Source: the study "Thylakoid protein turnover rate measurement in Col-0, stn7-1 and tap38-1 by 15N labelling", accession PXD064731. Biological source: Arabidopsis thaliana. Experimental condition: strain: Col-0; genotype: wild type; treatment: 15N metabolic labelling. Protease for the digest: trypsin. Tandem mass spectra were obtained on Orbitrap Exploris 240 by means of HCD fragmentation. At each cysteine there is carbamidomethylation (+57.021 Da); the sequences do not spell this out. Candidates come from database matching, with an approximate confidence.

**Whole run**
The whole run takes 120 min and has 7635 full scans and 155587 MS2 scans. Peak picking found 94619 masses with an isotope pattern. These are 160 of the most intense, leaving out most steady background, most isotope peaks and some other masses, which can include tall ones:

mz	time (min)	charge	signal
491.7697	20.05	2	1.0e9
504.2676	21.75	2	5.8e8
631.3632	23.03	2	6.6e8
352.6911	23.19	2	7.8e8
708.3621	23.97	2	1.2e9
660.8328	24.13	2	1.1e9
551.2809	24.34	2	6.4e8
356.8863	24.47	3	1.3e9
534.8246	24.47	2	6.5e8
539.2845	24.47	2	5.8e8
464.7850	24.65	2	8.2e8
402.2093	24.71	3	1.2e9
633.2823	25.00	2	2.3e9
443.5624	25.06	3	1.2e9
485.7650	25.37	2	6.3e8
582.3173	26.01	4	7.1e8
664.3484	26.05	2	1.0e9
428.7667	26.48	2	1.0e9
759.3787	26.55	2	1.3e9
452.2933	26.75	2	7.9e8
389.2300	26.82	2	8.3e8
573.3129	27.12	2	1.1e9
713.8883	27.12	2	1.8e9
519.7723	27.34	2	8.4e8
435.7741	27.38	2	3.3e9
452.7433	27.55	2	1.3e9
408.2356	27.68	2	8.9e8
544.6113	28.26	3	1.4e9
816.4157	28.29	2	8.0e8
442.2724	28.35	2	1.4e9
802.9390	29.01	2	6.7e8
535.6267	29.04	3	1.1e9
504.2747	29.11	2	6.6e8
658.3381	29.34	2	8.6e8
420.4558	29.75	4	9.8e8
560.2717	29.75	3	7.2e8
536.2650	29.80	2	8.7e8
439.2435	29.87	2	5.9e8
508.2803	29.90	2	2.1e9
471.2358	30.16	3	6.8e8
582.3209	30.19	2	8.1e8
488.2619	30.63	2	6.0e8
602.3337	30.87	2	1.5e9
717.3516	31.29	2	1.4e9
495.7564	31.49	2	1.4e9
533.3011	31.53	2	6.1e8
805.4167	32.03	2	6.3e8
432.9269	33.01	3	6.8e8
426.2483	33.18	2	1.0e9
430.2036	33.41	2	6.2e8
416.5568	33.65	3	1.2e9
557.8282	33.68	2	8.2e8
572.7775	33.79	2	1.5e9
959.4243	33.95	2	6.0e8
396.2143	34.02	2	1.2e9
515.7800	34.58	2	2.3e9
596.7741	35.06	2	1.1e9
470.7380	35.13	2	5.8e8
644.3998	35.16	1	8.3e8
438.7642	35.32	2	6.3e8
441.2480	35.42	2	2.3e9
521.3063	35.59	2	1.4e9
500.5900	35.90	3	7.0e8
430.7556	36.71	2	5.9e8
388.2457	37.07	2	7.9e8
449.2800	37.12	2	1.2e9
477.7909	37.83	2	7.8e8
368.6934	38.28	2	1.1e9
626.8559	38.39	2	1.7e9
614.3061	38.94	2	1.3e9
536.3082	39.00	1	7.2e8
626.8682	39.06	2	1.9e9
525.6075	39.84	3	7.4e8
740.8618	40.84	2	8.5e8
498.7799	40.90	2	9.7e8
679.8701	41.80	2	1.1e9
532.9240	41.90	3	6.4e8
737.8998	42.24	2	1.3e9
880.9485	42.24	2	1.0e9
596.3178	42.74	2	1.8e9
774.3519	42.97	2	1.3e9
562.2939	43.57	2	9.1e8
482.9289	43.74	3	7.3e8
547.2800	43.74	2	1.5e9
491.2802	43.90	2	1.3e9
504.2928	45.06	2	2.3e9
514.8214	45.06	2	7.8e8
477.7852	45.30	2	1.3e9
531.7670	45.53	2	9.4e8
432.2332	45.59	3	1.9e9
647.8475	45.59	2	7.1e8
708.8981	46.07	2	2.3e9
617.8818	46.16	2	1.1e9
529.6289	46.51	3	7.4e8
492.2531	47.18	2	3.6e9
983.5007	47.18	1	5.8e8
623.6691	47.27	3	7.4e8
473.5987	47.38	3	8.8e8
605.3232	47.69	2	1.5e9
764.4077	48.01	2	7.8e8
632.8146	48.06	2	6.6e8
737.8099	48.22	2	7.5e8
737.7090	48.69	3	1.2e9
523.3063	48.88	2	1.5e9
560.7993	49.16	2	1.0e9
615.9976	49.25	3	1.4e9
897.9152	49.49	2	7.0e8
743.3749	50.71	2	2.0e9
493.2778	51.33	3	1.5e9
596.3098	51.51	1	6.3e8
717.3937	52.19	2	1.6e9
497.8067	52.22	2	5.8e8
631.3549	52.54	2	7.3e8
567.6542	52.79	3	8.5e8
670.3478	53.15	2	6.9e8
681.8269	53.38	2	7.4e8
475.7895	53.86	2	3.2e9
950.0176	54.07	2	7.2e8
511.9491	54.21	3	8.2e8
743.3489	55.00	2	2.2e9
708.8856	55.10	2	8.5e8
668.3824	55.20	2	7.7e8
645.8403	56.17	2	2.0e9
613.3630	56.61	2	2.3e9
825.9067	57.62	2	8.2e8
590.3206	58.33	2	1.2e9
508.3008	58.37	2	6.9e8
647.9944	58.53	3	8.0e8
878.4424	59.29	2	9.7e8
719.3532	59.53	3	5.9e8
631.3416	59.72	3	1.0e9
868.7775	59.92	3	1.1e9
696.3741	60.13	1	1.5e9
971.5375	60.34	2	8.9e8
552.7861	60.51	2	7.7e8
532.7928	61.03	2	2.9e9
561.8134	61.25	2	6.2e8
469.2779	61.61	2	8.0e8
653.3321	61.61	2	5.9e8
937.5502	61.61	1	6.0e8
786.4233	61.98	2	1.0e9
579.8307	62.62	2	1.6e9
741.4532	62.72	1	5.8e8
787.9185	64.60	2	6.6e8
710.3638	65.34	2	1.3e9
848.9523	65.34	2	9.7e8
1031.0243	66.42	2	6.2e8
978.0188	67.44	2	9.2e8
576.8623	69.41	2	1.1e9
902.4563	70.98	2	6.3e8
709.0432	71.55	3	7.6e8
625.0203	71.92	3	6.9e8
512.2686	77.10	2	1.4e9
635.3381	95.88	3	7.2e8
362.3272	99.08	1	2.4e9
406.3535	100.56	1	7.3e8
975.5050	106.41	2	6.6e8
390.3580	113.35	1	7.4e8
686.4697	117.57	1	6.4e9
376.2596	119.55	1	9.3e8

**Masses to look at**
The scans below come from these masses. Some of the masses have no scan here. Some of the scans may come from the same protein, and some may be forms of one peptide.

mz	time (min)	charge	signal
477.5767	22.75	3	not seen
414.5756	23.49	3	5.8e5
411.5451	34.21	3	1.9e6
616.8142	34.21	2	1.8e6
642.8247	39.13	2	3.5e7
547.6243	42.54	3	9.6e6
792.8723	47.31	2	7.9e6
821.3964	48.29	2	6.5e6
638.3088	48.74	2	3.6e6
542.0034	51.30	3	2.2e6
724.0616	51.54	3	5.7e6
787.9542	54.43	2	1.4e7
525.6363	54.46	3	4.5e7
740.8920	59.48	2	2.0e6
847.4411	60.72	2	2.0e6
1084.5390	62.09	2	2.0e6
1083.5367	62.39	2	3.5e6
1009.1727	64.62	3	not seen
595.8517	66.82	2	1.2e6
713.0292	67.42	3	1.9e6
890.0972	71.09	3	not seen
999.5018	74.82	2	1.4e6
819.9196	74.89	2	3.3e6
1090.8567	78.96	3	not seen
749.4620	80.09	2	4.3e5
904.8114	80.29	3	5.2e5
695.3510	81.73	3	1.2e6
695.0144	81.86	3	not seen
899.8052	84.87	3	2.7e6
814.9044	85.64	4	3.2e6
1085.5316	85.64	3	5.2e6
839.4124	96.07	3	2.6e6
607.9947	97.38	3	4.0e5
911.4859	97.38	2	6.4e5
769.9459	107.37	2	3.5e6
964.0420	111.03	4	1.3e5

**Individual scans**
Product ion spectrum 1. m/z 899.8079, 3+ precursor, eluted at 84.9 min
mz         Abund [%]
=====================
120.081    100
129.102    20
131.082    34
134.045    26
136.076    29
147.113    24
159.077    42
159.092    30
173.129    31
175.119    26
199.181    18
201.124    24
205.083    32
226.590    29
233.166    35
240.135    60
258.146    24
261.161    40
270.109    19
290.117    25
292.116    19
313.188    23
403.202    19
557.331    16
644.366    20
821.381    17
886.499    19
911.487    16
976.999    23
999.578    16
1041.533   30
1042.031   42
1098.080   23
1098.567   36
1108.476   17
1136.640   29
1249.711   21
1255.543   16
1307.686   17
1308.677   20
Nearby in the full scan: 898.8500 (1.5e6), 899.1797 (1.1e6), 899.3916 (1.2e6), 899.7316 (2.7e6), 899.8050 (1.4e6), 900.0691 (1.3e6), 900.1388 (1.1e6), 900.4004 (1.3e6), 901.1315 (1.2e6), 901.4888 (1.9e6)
Peptide call: VTGMLLEMDQTEVLHLLESPEALK with an M+1 precursor
Confidence: fairly confident
Source protein: Polyadenylate-binding protein 2 (PAB2, P42731) (or a close relative)
Peak assignments: 240.14 b3-H2O | 1042.03 y18++ 13C | 173.13 a2 | 1041.53 y18++ | 1136.64 y10 | 290.12 int. TGM | 201.12 b2 | 147.11 y1 | 258.15 b3 | 1098.08 y19++ | 977.00 y17++ | 1249.71 y11 | 129.10 y1-H2O | 644.37 y6 | 403.20 int. TGML | 886.50 y8 | 999.58 y9 | 911.49 y16++ | 557.33 y5

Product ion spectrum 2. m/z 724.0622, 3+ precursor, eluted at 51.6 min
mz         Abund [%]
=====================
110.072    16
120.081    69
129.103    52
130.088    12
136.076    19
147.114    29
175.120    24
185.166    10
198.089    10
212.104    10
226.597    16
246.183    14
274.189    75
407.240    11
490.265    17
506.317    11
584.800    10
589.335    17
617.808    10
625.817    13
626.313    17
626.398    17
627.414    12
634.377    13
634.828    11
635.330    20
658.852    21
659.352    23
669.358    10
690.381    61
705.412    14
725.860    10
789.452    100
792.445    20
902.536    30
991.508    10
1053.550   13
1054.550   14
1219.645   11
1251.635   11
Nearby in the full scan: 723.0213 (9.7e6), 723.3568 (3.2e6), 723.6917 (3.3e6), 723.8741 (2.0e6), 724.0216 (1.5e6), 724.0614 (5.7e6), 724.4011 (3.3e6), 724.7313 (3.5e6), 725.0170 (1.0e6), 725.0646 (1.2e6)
Peptide call: GVIHVQASFNNTIVTVTDVR
Confidence: confident
Source protein: Small ribosomal subunit protein uS11c (rps11, P56802)
Peak assignments: 789.45 y7 | 274.19 y2 | 120.08 imm(F) | 690.38 y6 | 129.10 a2 | 902.54 y8 | 175.12 y1 | 792.45 b8 | 589.34 y5 | 490.27 y4 | 626.31 b12-NH3++ | 110.07 imm(H) | 705.41 b7 | 1054.55 b10 13C | 634.38 b6 | 1053.55 b10 | 625.82 b12-H2O++ | 1251.64 b12-NH3 | 634.83 b12++ | 407.24 b4 | 506.32 b5

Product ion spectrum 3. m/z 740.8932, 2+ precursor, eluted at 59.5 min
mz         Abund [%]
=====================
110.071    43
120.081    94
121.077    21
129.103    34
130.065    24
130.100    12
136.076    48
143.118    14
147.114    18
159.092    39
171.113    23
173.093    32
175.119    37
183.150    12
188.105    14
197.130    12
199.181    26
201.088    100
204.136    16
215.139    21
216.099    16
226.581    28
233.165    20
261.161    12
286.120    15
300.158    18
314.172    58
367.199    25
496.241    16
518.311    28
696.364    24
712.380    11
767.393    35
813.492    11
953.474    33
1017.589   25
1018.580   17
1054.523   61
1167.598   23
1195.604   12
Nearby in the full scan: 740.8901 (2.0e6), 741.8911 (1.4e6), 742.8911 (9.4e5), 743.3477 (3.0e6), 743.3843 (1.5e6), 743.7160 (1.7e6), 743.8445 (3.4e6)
Peptide call: AEIITWASLEYGK
Confidence: confident
Source protein: Protein SGT1 homolog B (SGT1B, Q9SUT5)
Peak assignments: 201.09 b2 | 1054.52 y9 | 314.17 b3 | 136.08 imm(Y) | 159.09 imm(W) | 767.39 y7 | 129.10 y1-H2O | 953.47 y8 | 173.09 a2 | 367.20 y3 | 696.36 y6 | 1167.60 y10 | 215.14 int. IT | 147.11 y1 | 496.24 y4 | 204.14 y2 | 197.13 int. IT-H2O

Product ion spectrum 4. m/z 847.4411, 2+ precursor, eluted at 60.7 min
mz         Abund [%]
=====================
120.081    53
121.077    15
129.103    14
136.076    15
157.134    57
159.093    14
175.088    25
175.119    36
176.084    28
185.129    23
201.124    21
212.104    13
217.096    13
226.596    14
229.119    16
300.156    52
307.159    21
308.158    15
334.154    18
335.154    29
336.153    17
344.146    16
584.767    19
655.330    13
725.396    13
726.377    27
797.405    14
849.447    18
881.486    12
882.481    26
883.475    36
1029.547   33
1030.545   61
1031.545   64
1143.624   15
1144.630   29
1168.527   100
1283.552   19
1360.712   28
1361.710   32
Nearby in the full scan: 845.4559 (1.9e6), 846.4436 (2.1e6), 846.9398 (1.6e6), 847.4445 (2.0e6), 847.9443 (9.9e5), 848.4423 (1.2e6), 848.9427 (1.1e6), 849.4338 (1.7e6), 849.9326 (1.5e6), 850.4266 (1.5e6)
Peptide call: unidentified

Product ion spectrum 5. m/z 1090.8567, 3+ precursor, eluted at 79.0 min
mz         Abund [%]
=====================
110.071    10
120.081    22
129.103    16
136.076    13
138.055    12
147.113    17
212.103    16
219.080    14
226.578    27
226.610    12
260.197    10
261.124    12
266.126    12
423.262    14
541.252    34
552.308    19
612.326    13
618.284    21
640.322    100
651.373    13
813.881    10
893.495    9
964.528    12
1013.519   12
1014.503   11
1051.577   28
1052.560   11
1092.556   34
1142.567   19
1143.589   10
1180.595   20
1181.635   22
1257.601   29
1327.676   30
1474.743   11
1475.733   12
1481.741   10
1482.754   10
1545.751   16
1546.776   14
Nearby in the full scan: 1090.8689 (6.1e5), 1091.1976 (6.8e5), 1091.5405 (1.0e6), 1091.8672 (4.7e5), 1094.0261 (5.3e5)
Peptide call: AGHFQVPYLEDPNTGVAM(+15.99)FESAEIVEYLK
Confidence: confident
Source protein: Thioredoxin family protein (MED24.18, Q940I2)
Peak assignments: 640.32 b6 | 541.25 b5 | 1327.68 y11 | 1257.60 b11 | 1051.58 y9 | 120.08 imm(F) | 1180.60 y10 | 552.31 y4 | 1142.57 b10 | 147.11 y1 | 212.10 int. PN | 129.10 y1-H2O | 1545.75 y13 | 219.08 int. AM(+15.99) | 423.26 y3 | 136.08 imm(Y) | 612.33 a6 | 651.37 y5 | 1013.52 b9 | 266.13 b3 | 964.53 y8 | 261.12 int. PY | 1474.74 y12 | 110.07 imm(H) | 813.88 b15++ | 260.20 y2 | 893.50 y7

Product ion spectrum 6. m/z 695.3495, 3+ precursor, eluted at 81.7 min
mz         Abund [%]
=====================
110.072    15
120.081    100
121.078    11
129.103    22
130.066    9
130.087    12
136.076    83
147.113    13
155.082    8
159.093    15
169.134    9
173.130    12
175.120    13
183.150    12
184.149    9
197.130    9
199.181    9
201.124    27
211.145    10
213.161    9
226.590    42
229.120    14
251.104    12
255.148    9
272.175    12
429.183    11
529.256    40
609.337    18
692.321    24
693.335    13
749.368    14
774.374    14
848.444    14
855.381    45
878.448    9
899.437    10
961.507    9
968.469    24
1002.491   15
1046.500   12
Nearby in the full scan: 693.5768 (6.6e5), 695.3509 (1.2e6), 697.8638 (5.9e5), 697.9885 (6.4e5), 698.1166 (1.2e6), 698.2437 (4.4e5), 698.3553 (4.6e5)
Peptide call: EM(+15.99)VAVLDLDILYYPCPR with an M+1 precursor
Confidence: confident
Source protein: Thioredoxin family protein (MED24.18, Q940I2)
Peak assignments: 136.08 imm(Y) | 855.38 y6 | 529.26 y4 | 968.47 y7 | 692.32 y5 | 1002.49 b9 | 774.37 b7 | 175.12 y1 | 272.18 y2 | 429.18 b4-H2O | 255.15 y2-NH3

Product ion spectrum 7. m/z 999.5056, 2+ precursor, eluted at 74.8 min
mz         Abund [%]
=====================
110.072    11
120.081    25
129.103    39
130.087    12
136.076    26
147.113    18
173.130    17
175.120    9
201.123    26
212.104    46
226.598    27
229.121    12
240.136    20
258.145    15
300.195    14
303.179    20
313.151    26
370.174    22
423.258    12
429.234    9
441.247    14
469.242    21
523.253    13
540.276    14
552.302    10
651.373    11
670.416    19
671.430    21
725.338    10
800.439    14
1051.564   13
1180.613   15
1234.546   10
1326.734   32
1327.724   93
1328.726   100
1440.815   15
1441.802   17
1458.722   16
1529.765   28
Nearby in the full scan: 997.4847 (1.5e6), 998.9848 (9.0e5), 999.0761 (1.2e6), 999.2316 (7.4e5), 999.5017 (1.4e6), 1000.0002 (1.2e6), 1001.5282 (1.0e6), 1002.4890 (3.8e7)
Compared with scan 5, this peptide measures about 1272.55 Da lighter. Recurring here: that scan's y1, y3, y4, y5, y9 and y10.
Peptide call: PNTGVAMFESAEIVEYLK
Confidence: confident
Source protein: Thioredoxin family protein (MED24.18, Q940I2)
Peak assignments: 212.10 b2 | 129.10 y1-H2O | 1529.77 y13 | 136.08 imm(Y) | 313.15 b3 | 120.08 imm(F) | 370.17 b4 | 469.24 b5 | 240.14 int. TGV-H2O | 147.11 y1 | 1458.72 y12 | 1180.61 y10 | 258.15 int. TGV | 441.25 a5 | 540.28 b6 | 523.25 b6-NH3 | 1051.56 y9 | 130.09 y1-NH3 | 423.26 y3 | 651.37 y5 | 1234.55 b12 | 552.30 y4

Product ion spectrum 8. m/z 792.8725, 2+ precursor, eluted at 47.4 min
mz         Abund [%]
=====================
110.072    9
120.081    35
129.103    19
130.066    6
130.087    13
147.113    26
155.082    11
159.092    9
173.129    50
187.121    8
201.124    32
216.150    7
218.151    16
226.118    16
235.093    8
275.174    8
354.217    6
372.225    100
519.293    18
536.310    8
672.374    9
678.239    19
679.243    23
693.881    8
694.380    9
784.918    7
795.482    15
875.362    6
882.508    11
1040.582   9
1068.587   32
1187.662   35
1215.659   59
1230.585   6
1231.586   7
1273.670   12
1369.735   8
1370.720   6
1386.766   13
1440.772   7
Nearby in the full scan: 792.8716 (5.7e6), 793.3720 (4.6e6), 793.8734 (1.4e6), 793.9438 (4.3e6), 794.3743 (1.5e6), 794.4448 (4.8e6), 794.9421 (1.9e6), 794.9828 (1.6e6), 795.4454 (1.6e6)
Peptide call: none found

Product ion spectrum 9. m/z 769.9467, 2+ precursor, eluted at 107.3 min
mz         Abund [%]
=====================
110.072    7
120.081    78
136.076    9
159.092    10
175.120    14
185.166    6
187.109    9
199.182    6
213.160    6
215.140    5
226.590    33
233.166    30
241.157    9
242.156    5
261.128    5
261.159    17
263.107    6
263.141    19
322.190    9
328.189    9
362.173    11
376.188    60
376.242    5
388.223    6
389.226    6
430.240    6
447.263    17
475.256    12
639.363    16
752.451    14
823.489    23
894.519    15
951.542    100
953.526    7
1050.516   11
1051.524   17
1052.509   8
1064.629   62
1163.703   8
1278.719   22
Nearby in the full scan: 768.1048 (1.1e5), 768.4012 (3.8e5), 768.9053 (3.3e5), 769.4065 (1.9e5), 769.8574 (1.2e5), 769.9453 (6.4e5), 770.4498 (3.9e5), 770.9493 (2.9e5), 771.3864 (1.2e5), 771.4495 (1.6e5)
Peptide call: LFDVLGAAIGLFFR
Confidence: confident
Source protein: Thioredoxin family protein (MED24.18, Q940I2)
Peak assignments: 951.54 y9 | 120.08 imm(F) | 1064.63 y10 | 376.19 b3 | 233.17 a2 | 823.49 y7 | 1278.72 y12 | 261.16 b2 | 447.26 a4 | 639.36 y5 | 894.52 y8 | 752.45 y6 | 175.12 y1 | 475.26 b4 | 362.17 int. FDV | 328.19 int. DVL | 322.19 y2 | 1163.70 y11 | 185.17 int. VL-CO | 213.16 int. VL

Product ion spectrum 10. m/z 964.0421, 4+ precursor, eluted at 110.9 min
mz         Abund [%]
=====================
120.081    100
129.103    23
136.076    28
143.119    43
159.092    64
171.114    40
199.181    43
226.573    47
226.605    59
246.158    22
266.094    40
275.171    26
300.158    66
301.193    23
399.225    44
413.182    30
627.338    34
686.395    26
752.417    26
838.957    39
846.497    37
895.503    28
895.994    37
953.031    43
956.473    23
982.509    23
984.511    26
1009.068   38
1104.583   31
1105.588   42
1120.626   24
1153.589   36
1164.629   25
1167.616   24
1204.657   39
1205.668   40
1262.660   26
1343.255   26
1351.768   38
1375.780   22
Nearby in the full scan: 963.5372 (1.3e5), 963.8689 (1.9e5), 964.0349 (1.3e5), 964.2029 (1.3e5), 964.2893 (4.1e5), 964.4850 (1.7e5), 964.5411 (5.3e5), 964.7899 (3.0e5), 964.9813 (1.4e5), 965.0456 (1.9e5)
Peptide call: GIEVLDPWEIPFLNTLILLSSGAAVTWAHHAILAGK
Confidence: fairly confident
Source protein: Cytochrome c oxidase subunit 3 (COX3, P92514)
Peak assignments: 120.08 imm(F) | 300.16 b3 | 159.09 imm(W) | 399.23 b4 | 143.12 a2 | 1205.67 y11 13C | 171.11 b2 | 1204.66 y11 | 838.96 y17++ | 846.50 y8 | 627.34 b6 | 413.18 int. PWE | 895.50 y18++ | 686.40 int. PFLNTL | 275.17 y3 | 129.10 y1-H2O

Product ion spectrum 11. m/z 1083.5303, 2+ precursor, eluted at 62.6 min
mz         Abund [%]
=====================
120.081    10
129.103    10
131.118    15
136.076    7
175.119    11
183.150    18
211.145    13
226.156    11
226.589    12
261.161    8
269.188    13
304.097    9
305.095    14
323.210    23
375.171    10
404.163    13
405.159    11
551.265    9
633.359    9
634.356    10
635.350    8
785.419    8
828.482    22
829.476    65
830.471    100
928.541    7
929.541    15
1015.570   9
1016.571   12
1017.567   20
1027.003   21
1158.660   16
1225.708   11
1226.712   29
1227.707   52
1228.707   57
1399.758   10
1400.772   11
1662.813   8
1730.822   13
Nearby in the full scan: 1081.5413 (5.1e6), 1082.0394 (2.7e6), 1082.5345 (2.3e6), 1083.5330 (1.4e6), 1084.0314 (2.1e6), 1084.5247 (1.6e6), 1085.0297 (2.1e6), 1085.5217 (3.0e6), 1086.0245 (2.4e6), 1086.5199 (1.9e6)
Peptide call: LPPKPLEFWAYEGSPFCK
Confidence: tentative
Source protein: Thioredoxin family protein (MED24.18, Q940I2), if the peptide is right
Peak assignments: 1027.00 y17++ | 183.15 a2 | 211.15 b2 | 1730.82 y14 | 120.08 imm(F) | 129.10 y1-H2O | 551.27 y4 | 136.08 imm(Y)

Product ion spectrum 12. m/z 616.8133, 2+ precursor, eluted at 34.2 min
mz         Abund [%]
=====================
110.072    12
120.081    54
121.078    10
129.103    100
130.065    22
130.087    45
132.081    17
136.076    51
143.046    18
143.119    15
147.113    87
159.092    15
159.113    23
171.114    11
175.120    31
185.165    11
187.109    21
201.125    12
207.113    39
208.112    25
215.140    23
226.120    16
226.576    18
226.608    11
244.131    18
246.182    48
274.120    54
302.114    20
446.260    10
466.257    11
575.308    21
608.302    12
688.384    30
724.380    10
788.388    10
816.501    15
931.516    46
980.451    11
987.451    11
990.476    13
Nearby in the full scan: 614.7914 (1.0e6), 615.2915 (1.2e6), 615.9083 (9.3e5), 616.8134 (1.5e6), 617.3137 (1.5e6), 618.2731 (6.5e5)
Peptide call: DWDKLEAEVK
Confidence: confident
Source protein: Protein SGT1 homolog B (SGT1B, Q9SUT5) (or a close relative)
Peak assignments: 129.10 y1-H2O | 147.11 y1 | 274.12 a2 | 246.18 y2 | 931.52 y8 | 130.09 y1-NH3 | 688.38 y6 | 575.31 y5 | 302.11 b2 | 159.09 imm(W) | 608.30 precursor-NH3++ | 987.45 b8 | 466.26 y8++ | 446.26 y4

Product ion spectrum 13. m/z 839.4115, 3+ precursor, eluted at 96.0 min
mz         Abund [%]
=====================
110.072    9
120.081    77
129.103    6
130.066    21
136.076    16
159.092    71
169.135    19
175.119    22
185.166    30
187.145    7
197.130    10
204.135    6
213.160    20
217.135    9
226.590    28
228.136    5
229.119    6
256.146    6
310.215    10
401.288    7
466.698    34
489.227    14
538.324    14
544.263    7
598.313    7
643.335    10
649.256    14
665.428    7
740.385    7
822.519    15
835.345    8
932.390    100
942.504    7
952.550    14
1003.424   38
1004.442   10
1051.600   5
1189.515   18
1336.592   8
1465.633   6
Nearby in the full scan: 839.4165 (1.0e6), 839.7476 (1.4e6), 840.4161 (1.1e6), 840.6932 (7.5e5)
Peptide call: VLESDVPVLVEFWAPWCGPCR
Confidence: confident
Source protein: Thioredoxin M4, chloroplastic (At3g15360, Q9SEU6)
Peak assignments: 932.39 y7 | 120.08 imm(F) | 159.09 imm(W) | 1003.42 y8 | 466.70 y7++ | 185.17 a2 | 175.12 y1 | 213.16 b2 | 169.14 int. VP-CO | 1189.52 y9 | 649.26 y5 | 952.55 b9 | 489.23 y4 | 538.32 int. PVLVE | 310.22 int. PVL | 643.34 b6 | 197.13 int. VP | 1336.59 y10 | 835.35 y6 | 544.26 b5 | 740.39 b7 | 229.12 int. VE | 1465.63 y11 | 1051.60 b10

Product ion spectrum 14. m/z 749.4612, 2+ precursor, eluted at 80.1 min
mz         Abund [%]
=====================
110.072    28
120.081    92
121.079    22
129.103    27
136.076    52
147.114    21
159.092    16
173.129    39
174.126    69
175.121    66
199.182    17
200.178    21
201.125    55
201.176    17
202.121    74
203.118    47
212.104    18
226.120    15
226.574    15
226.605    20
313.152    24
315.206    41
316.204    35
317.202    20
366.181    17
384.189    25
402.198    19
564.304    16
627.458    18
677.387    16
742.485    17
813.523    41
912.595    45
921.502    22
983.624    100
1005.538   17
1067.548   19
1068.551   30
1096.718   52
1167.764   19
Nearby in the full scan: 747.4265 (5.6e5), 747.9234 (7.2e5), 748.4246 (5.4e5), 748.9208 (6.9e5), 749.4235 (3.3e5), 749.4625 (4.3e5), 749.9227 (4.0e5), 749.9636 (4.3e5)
Peptide call: ASATAIAVADILLLR
Confidence: confident
Source protein: Probable cadmium/zinc-transporting ATPase HMA1, chloroplastic (HMA1, Q9M3H5)
Peak assignments: 983.62 y9 | 202.12 a3 | 175.12 y1 | 1096.72 y10 | 912.60 y8 | 813.52 y7 | 384.19 b5-H2O | 313.15 b4-H2O | 1167.76 y11 | 402.20 b5 | 627.46 y5 | 212.10 b3-H2O | 742.49 y6

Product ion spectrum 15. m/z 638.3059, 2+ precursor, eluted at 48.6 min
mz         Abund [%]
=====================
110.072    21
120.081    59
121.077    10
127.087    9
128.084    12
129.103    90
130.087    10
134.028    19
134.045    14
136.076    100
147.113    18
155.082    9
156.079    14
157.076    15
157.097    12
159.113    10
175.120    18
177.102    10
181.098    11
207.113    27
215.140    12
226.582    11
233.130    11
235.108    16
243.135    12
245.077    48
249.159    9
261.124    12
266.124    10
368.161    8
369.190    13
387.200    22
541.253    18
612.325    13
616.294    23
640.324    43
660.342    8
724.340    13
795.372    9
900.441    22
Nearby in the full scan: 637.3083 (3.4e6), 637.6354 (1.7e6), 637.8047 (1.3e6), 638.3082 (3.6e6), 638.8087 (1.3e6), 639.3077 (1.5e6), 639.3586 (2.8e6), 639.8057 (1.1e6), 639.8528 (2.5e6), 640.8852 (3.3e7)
Against scan 5, the neutral mass is about 1994.95 Da lighter. Shared peaks include that scan's b3, b5 and b6.
Peptide call: AGHFQVPYLED
Confidence: confident
Source protein: Thioredoxin family protein (MED24.18, Q940I2)
Peak assignments: 136.08 imm(Y) | 120.08 imm(F) | 245.08 y2-H2O | 640.32 b6 | 900.44 b8 | 110.07 imm(H) | 541.25 b5 | 134.05 y1 | 612.33 a6 | 369.19 b7++ | 261.12 int. PY | 243.14 int. LE | 215.14 int. LE-CO | 233.13 int. PY-CO | 266.12 b3

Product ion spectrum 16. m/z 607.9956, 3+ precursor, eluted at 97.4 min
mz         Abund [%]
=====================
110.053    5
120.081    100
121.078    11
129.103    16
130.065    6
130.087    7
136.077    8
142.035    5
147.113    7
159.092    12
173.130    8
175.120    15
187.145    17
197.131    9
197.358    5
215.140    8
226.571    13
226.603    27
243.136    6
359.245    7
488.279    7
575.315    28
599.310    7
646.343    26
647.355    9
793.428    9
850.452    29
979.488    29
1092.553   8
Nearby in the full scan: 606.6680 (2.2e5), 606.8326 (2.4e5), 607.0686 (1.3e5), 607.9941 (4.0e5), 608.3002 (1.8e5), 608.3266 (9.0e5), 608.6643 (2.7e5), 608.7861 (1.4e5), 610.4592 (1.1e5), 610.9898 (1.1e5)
Peptide call: ITSISDIIEGFASEALR
Confidence: confident
Source protein: Calcium-transporting ATPase 4, plasma membrane-type (ACA4, O22218)
Peak assignments: 120.08 imm(F) | 979.49 y9 | 850.45 y8 | 575.32 y5 | 646.34 y6 | 187.15 a2 | 175.12 y1 | 197.13 b2-H2O | 793.43 y7 | 1092.55 y10 | 215.14 b2 | 599.31 b6-H2O | 488.28 y4 | 359.25 y3 | 243.14 int. IE

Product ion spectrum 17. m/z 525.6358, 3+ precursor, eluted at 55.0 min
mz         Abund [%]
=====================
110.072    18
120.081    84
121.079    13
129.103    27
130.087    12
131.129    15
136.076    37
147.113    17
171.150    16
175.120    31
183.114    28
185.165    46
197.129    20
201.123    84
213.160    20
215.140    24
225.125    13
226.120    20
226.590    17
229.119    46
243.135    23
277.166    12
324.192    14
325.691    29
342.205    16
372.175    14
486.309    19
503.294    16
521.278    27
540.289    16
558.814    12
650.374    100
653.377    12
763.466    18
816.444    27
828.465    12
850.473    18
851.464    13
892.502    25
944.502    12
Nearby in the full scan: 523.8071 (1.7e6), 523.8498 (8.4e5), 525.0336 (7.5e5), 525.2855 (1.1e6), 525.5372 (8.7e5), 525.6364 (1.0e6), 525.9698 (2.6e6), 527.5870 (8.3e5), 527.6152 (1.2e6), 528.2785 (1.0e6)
Peptide call: EVLVELELPHIQR
Confidence: confident
Source protein: Thioredoxin family protein (MED24.18, Q940I2)
Peak assignments: 650.37 y5 | 201.12 a2 | 229.12 b2 | 185.17 int. VL-CO | 175.12 y1 | 325.69 y5++ | 892.50 y7 | 215.14 int. EL-CO | 243.14 int. EL | 213.16 int. VL | 110.07 imm(H) | 763.47 y6 | 342.21 b3 | 503.29 y8++ | 372.18 int. ELE | 324.19 b3-H2O | 225.13 int. EL-H2O | 558.81 y9-H2O++ | 277.17 y4++
Probably co-isolated: KPFLVNELDPQYLLHDR, 4+, precursor 525.03. Ions: 486.31 b4 | 540.29 y4 | 653.38 y5 | 816.44 y6 | 828.47 b7 | 944.50 y7

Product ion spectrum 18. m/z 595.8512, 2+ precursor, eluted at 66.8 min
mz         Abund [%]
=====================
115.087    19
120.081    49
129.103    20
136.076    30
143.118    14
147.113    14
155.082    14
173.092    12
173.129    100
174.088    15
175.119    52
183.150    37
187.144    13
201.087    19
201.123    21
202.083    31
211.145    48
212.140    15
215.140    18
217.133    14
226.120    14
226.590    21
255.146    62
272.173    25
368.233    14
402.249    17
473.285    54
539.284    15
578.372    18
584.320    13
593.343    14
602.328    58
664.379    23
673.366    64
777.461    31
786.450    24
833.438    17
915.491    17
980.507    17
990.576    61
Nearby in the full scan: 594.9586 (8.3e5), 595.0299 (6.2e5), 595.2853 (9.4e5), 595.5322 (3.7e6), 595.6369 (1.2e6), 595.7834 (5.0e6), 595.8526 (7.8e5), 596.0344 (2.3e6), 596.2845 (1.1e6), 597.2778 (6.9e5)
Peptide call: SIGGVLALAFSR
Confidence: fairly confident
Source protein: Protein TRIGALACTOSYLDIACYLGLYCEROL 1, chloroplastic (TGD1, Q8L4R0)
Peak assignments: 173.13 a2 | 990.58 y10 | 175.12 y1 | 120.08 imm(F) | 777.46 y7 | 664.38 y6 | 201.12 b2 | 593.34 y5

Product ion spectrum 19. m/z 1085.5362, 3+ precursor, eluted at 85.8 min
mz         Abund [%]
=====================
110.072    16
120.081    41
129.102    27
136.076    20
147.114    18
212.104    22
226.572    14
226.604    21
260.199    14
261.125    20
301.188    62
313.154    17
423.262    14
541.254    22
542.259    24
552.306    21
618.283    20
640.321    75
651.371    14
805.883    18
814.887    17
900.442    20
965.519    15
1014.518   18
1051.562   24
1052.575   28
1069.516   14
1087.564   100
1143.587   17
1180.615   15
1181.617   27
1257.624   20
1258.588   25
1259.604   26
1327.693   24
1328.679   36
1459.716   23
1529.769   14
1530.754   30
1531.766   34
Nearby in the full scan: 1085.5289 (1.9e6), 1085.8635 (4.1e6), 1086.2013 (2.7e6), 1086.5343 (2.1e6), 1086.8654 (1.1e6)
Compared with scan 5, the neutral mass is about 15.96 Da lighter. Recurring here: scan 5's y1, y2, y3, y4, y5, y9, y10 and y11. Shifted by that mass: scan 5's y13 to 1529.77.
Peptide call: AGHFQVPYLEDPNTGVAMFESAEIVEYLK
Confidence: fairly confident
Source protein: Thioredoxin family protein (MED24.18, Q940I2)
Peak assignments: 640.32 b6 | 120.08 imm(F) | 129.10 y1-H2O | 1259.60 y22++ | 1327.69 y11 | 1051.56 y9 | 541.25 b5 | 552.31 y4 | 618.28 int. PYLED | 136.08 imm(Y) | 900.44 b8 | 147.11 y1 | 313.15 int. PNT | 110.07 imm(H) | 1180.62 y10 | 651.37 y5 | 1529.77 y13 | 423.26 y3 | 260.20 y2

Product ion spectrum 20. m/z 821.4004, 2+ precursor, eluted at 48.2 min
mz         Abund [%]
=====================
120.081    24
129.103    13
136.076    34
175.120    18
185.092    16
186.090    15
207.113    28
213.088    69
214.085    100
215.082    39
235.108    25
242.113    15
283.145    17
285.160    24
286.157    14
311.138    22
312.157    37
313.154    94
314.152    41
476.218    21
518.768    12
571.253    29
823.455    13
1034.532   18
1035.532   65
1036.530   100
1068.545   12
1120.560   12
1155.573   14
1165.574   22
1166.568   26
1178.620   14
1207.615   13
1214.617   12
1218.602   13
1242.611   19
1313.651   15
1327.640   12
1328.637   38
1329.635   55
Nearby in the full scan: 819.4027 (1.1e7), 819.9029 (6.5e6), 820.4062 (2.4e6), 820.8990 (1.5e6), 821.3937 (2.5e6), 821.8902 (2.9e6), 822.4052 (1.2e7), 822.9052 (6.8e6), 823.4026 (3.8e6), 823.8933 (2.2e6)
Peptide call: SFAESN(+0.98)GTVLSTNWK
Confidence: tentative
Source protein: Protein SGT1 homolog B (SGT1B, Q9SUT5), if the peptide is right
Peak assignments: 207.11 a2 | 235.11 b2 | 120.08 imm(F) | 1207.62 y11 | 129.10 y1-H2O | 1120.56 y10

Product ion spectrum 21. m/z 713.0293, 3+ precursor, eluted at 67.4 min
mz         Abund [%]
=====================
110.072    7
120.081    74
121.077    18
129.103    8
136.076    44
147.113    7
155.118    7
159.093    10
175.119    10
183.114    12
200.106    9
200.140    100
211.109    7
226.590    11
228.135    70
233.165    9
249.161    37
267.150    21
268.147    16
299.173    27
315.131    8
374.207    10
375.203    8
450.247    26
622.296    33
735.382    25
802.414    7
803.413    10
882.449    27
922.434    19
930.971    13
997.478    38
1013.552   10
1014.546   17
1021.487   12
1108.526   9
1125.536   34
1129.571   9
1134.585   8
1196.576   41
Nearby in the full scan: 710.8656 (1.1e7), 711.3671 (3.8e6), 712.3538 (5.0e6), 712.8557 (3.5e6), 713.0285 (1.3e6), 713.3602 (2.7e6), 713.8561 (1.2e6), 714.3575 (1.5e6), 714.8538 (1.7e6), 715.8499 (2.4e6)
Peptide call: YINTFLNHLVSWNAAMSR
Confidence: fairly confident
Source protein: Superoxide dismutase [Fe] 3, chloroplastic (FSD3, Q9FMX0)
Peak assignments: 120.08 imm(F) | 136.08 imm(Y) | 249.16 a2 | 622.30 b5-NH3 | 735.38 b6-NH3 | 922.43 y8 | 930.97 y16++ | 1021.49 y9 | 175.12 y1 | 159.09 imm(W) | 1134.59 y10 | 375.20 int. FLN | 110.07 imm(H)

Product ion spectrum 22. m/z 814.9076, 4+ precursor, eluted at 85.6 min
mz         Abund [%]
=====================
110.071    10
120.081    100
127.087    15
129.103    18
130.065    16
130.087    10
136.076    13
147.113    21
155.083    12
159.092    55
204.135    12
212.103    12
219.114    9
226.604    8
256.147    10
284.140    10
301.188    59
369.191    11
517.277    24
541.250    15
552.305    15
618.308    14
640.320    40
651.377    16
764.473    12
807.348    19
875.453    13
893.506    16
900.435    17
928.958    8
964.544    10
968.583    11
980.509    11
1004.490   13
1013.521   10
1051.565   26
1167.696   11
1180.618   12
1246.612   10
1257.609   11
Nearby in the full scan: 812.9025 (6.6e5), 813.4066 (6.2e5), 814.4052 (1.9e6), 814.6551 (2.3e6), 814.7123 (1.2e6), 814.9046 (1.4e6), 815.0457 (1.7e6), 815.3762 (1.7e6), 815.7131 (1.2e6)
Peptide call: AGHFQVPYLEDPNTGVAMFESAEIVEYLK with an M+2 precursor
Confidence: fairly confident
Close rivals: AGHFQVPYLEDPN(+0.98)TGVAMFESAEIVEYLK with an M+1 precursor - doubtful
The extra dalton could be deamidation or an isotope peak.
Source protein: Thioredoxin family protein (MED24.18, Q940I2)
Peak assignments, assuming the first: 120.08 imm(F) | 640.32 b6 | 1051.57 y9 | 517.28 y9-H2O++ | 147.11 y1 | 129.10 y1-H2O | 900.44 b8 | 651.38 y5 | 893.51 y7 | 541.25 b5 | 552.31 y4 | 136.08 imm(Y) | 1180.62 y10 | 212.10 int. PN | 369.19 b7++ | 1257.61 b11 | 964.54 y8 | 130.09 y1-NH3 | 110.07 imm(H) | 1013.52 b9

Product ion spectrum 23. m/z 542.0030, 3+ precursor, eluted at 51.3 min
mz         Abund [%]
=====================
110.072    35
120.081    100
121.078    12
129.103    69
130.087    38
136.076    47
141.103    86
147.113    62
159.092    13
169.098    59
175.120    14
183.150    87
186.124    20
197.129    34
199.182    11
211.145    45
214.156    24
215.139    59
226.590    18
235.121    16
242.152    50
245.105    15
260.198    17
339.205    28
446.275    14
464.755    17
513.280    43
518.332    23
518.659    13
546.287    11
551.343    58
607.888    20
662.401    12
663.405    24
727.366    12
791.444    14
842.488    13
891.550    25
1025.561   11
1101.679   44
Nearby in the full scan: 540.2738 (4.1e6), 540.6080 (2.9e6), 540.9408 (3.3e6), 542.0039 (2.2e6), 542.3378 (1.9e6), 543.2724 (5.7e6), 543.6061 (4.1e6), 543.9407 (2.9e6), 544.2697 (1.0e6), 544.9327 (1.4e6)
Peptide call: APLQLPIGPHQVLLK
Confidence: fairly confident
Source protein: hypothetical protein (AT9943_LOCUS3462, A0A7G2E2S3)
Peak assignments: 141.10 a2 | 129.10 y1-H2O | 147.11 y1 | 169.10 b2 | 551.34 y10++ | 1101.68 y10 | 130.09 y1-NH3 | 110.07 imm(H) | 339.21 int. PLQ | 891.55 y8 | 663.41 y12-NH3++ | 607.89 y11++ | 260.20 y2 | 446.28 y8++

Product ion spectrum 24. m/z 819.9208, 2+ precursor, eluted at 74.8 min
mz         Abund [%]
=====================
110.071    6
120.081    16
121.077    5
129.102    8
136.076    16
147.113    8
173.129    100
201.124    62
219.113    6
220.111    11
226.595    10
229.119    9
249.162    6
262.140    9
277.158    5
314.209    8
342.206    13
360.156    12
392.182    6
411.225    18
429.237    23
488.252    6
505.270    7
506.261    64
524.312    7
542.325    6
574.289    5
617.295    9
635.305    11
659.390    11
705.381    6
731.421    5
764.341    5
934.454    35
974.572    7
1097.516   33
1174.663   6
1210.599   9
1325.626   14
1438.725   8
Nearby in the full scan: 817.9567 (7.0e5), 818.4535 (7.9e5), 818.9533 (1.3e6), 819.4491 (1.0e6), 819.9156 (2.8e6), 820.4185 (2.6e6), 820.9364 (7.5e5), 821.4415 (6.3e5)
Peptide call: SILDLYIGEEPFDK
Confidence: confident
Source protein: Fatty-acid-binding protein 1 (FAP1, Q9M1X2)
Peak assignments: 173.13 a2 | 506.26 y4 | 201.12 b2 | 934.45 y8 | 1097.52 y9 | 429.24 b4 | 411.23 b4-H2O | 120.08 imm(F) | 136.08 imm(Y) | 1325.63 y11 | 342.21 int. ILD | 360.16 int. PFD | 635.31 y5 | 262.14 y2 | 229.12 int. LD | 1210.60 y10 | 617.30 y5-H2O | 147.11 y1 | 129.10 y1-H2O | 1438.73 y12 | 314.21 b3 | 524.31 b5-H2O | 505.27 int. LDLY | 392.18 y3-NH3 | 542.33 b5 | 705.38 b6 | 488.25 y4-H2O | 764.34 y6

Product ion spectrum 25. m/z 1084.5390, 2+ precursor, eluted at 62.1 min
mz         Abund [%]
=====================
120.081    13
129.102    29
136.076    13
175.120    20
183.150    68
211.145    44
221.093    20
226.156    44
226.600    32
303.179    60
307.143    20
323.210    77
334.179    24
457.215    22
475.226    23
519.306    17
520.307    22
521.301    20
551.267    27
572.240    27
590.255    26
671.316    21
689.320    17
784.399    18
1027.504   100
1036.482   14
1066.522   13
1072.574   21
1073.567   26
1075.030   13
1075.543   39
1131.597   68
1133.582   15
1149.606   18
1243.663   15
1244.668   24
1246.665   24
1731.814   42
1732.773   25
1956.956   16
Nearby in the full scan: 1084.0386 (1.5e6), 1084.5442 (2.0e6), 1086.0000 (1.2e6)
Peptide call: LPPKPLEFWAYEGSPFCK with an M+2 precursor
Confidence: doubtful
Source protein: Thioredoxin family protein (MED24.18, Q940I2), if the peptide is right
Peak assignments: 183.15 a2 | 211.15 b2 | 129.10 y1-H2O | 551.27 y4 | 307.14 y2 | 1075.03 precursor-NH3++ | 120.08 imm(F) | 136.08 imm(Y)

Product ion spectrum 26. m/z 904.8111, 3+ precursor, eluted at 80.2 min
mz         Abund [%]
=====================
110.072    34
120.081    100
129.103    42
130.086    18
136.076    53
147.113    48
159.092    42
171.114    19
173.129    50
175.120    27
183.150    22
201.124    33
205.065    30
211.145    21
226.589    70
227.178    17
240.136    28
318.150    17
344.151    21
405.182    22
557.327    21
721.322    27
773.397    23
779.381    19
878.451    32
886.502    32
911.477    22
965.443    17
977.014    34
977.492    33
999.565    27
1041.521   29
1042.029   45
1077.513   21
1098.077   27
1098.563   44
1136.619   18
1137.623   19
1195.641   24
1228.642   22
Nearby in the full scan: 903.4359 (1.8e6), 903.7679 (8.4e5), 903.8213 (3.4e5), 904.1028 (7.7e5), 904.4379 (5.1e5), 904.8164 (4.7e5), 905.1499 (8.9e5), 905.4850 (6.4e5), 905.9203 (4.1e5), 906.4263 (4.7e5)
Peptide call: VTGM(+15.99)LLEMDQTEVLHLLESPEALK
Confidence: confident
Source protein: Polyadenylate-binding protein 2 (PAB2, P42731) (or a close relative)
Peak assignments: 173.13 a2 | 147.11 y1 | 1042.03 y18++ 13C | 129.10 y1-H2O | 110.07 imm(H) | 977.01 y17++ | 201.12 b2 | 886.50 y8 | 1041.52 y18++ | 240.14 b3-H2O | 1098.08 y19++ | 999.57 y9 | 773.40 y7 | 911.48 y16++ | 405.18 b4 | 557.33 y5 | 1137.62 y10 13C | 1136.62 y10 | 130.09 y1-NH3 | 318.15 int. GM(+15.99)L

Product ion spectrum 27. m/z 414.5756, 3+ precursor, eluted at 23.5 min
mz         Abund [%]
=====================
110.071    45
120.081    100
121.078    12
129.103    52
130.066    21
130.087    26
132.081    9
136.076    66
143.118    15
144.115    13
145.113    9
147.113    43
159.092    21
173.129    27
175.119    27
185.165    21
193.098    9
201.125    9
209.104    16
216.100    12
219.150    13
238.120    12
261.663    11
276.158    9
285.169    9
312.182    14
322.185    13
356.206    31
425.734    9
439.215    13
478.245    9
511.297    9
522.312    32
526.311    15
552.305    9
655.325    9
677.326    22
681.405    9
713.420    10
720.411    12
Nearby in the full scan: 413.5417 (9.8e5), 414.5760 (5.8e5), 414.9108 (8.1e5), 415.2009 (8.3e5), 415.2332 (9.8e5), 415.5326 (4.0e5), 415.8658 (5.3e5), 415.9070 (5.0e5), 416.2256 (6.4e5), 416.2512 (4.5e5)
Peptide call: SLAHLPTPIHR
Confidence: confident
Source protein: Bifunctional D-cysteine desulfhydrase/1-aminocyclopropane-1-carboxylate deaminase, mitochondrial (DCD, F4HYF3)
Peak assignments: 110.07 imm(H) | 522.31 b5 | 175.12 y1 | 173.13 a2 | 312.18 y2 | 720.41 b7 | 261.66 y4++ | 201.13 b2

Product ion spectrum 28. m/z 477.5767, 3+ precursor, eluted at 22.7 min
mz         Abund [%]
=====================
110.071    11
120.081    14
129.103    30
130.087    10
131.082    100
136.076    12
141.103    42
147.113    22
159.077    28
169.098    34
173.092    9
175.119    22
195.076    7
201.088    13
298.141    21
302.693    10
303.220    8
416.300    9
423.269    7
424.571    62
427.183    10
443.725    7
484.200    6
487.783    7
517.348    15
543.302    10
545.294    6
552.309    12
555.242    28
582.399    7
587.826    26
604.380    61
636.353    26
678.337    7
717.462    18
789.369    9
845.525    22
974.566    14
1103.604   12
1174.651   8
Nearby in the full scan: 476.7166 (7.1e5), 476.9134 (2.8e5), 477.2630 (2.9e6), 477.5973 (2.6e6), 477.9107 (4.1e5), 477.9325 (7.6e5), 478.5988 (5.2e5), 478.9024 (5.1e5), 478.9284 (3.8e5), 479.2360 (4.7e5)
Peptide call: KVESTPPDGMELK
Confidence: fairly confident
Source protein: Protein SGT1 homolog B (SGT1B, Q9SUT5)
Peak assignments: 129.10 y1-H2O | 147.11 y1 | 130.09 y1-NH3 | 789.37 y7 | 443.73 y8++ | 545.29 b5

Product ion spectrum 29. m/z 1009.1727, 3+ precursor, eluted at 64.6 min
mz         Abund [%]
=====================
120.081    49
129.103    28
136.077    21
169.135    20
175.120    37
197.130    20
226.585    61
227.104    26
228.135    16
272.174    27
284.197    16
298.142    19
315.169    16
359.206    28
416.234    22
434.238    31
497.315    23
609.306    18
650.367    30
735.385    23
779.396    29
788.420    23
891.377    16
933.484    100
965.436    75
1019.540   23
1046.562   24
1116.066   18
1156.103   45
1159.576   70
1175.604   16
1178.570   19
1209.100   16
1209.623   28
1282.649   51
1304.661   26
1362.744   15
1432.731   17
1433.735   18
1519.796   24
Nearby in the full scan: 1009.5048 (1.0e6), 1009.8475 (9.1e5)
Peptide call: FGTGVFVSGYSASFVSKEEIPADQYALR
Confidence: fairly confident
Source protein: Thioredoxin family protein (MED24.18, Q940I2)
Peak assignments: 933.48 y8 | 1159.58 y21++ | 1282.65 y23++ | 120.08 imm(F) | 175.12 y1 | 650.37 y5 | 1304.66 y11 | 1046.56 y9 | 1519.80 y13 | 136.08 imm(Y) | 609.31 b6 | 1433.74 y12 13C | 1116.07 y20++ | 1432.73 y12 | 315.17 int. GTGV | 1209.10 y22++ | 1175.60 y10

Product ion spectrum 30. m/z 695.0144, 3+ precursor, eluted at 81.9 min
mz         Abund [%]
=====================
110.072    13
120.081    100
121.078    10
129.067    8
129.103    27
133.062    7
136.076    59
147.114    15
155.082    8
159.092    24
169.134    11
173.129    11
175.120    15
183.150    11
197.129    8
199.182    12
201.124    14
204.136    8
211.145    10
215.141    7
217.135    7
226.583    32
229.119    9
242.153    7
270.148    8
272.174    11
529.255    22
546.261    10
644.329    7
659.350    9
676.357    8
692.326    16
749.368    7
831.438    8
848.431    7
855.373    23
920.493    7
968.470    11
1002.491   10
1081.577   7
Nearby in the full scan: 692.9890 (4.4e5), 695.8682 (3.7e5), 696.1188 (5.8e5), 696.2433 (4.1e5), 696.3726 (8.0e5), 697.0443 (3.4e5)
Peptide call: EM(+15.99)VAVLDLDILYYPCPR
Confidence: confident
Source protein: Thioredoxin family protein (MED24.18, Q940I2)
Peak assignments: 136.08 imm(Y) | 855.37 y6 | 529.26 y4 | 692.33 y5 | 175.12 y1 | 272.17 y2 | 968.47 y7 | 546.26 b5 | 1002.49 b9 | 659.35 b6 | 1081.58 y8

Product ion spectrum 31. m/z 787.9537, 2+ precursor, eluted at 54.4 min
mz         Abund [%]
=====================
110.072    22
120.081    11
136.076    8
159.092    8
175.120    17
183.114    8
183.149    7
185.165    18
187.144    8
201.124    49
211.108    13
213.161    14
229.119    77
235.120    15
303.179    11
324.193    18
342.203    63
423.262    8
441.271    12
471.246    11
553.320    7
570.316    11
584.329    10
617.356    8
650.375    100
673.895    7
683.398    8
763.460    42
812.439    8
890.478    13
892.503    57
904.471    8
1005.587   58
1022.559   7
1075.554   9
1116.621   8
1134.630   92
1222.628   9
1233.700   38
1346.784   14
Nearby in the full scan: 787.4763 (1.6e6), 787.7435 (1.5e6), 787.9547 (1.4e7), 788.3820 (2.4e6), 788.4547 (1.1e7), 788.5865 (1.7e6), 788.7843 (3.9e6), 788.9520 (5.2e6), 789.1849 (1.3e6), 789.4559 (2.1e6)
Same neutral mass as scan 17, in a different charge state. Shared peaks include that scan's b2, b3, y1, y5, y6 and y7.
Peptide call: EVLVELELPHIQR
Confidence: confident
Source protein: Thioredoxin family protein (MED24.18, Q940I2)
Peak assignments: 650.38 y5 | 1134.63 y9 | 229.12 b2 | 342.20 b3 | 1005.59 y8 | 892.50 y7 | 201.12 a2 | 763.46 y6 | 1233.70 y10 | 110.07 imm(H) | 185.17 int. VL-CO | 324.19 b3-H2O | 175.12 y1 | 235.12 int. PH | 213.16 int. VL | 1346.78 y11 | 211.11 b2-H2O | 441.27 b4 | 303.18 y2 | 570.32 b5 | 471.25 int. VELE | 812.44 b7 | 1116.62 y9-H2O | 617.36 y10++ | 683.40 b6 | 423.26 b4-H2O | 673.90 y11++ | 553.32 y4

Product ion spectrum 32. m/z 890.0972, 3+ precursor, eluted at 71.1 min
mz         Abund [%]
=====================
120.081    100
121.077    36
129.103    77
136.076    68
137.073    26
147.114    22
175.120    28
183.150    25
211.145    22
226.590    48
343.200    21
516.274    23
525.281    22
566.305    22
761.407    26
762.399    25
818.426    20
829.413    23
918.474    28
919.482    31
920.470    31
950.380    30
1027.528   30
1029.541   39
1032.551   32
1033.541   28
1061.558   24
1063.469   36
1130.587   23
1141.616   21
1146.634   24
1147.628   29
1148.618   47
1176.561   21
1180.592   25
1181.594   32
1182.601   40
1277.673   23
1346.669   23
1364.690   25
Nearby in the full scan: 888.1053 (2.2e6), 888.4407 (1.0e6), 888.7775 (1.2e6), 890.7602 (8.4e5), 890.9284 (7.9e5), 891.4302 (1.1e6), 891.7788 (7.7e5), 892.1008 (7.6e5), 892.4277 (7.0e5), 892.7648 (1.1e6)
Peptide call: KFGGSDNDELLQSFTSLFKDEYK
Confidence: fairly confident
Source protein: Fatty-acid-binding protein 1 (FAP1, Q9M1X2)
Peak assignments: 120.08 imm(F) | 129.10 y1-H2O | 136.08 imm(Y) | 1029.54 y8 | 1063.47 b10 | 950.38 b9 | 1364.69 y11 | 1277.67 y10 | 1346.67 y11-H2O | 1130.59 y9 | 829.41 y6 | 147.11 y1 | 1176.56 b11

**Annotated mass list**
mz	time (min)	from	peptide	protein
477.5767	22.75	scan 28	KVESTPPDGMELK	SGT1B
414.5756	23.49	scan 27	SLAHLPTPIHR	DCD
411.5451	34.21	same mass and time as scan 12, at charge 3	DWDKLEAEVK	SGT1B (or a close relative)
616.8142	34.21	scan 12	DWDKLEAEVK	SGT1B (or a close relative)
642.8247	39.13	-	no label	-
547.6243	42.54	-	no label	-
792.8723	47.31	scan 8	no label	-
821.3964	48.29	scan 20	SFAESN(+0.98)GTVLSTNWK (only a guess)	SGT1B, if the peptide is right
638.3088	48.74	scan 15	AGHFQVPYLED	MED24.18
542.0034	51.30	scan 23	APLQLPIGPHQVLLK	hypothetical protein (A0A7G2E2S3)
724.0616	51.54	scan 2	GVIHVQASFNNTIVTVTDVR	rps11
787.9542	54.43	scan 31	EVLVELELPHIQR	MED24.18
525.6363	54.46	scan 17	EVLVELELPHIQR	MED24.18
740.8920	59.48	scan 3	AEIITWASLEYGK	SGT1B
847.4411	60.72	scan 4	no label	-
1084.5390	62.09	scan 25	LPPKPLEFWAYEGSPFCK with an M+2 precursor (only a guess)	MED24.18, if the peptide is right
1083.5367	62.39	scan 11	LPPKPLEFWAYEGSPFCK (uncertain)	MED24.18, if the peptide is right
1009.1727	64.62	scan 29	FGTGVFVSGYSASFVSKEEIPADQYALR	MED24.18
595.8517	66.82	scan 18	SIGGVLALAFSR	TGD1
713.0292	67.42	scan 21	YINTFLNHLVSWNAAMSR	FSD3
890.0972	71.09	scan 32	KFGGSDNDELLQSFTSLFKDEYK	FAP1
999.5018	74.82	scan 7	PNTGVAMFESAEIVEYLK	MED24.18
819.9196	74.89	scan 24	SILDLYIGEEPFDK	FAP1
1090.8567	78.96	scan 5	AGHFQVPYLEDPNTGVAM(+15.99)FESAEIVEYLK	MED24.18
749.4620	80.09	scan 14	ASATAIAVADILLLR	HMA1
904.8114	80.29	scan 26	VTGM(+15.99)LLEMDQTEVLHLLESPEALK	PAB2 (or a close relative)
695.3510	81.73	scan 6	EM(+15.99)VAVLDLDILYYPCPR with an M+1 precursor	MED24.18
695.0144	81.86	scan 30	EM(+15.99)VAVLDLDILYYPCPR	MED24.18
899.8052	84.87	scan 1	VTGMLLEMDQTEVLHLLESPEALK with an M+1 precursor	PAB2 (or a close relative)
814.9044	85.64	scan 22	AGHFQVPYLEDPNTGVAMFESAEIVEYLK with an M+2 precursor	MED24.18
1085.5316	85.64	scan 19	AGHFQVPYLEDPNTGVAMFESAEIVEYLK	MED24.18
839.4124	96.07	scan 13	VLESDVPVLVEFWAPWCGPCR	At3g15360
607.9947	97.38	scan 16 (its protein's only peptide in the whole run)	ITSISDIIEGFASEALR	ACA4 (rests on one peptide)
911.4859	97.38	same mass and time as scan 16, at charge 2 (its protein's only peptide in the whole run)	ITSISDIIEGFASEALR	ACA4 (rests on one peptide)
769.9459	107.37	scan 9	LFDVLGAAIGLFFR	MED24.18
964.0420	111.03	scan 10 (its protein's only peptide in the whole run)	GIEVLDPWEIPFLNTLILLSSGAAVTWAHHAILAGK	COX3 (rests on one peptide)

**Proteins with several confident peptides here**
- Scans 3, 12 and 28: 3 peptides of Protein SGT1 homolog B (SGT1B, Q9SUT5). These scans cover residues 237-249, 277-286 and 342-354 of its 358 residues. 1 of the peptides could also come from a close relative. Scan 20 may belong here too.
- Scans 5, 6, 7, 9, 15, 17, 19, 22, 29, 30 and 31: 7 peptides of Thioredoxin family protein (MED24.18, Q940I2). These scans cover residues 82-123, 159-175, 278-290 and 306-334 of its 339 residues. Scans 11 and 25 may belong here too.
- Scans 24 and 32: 2 peptides of Fatty-acid-binding protein 1 (FAP1, Q9M1X2). These scans cover residues 190-212 and 249-262 of its 279 residues.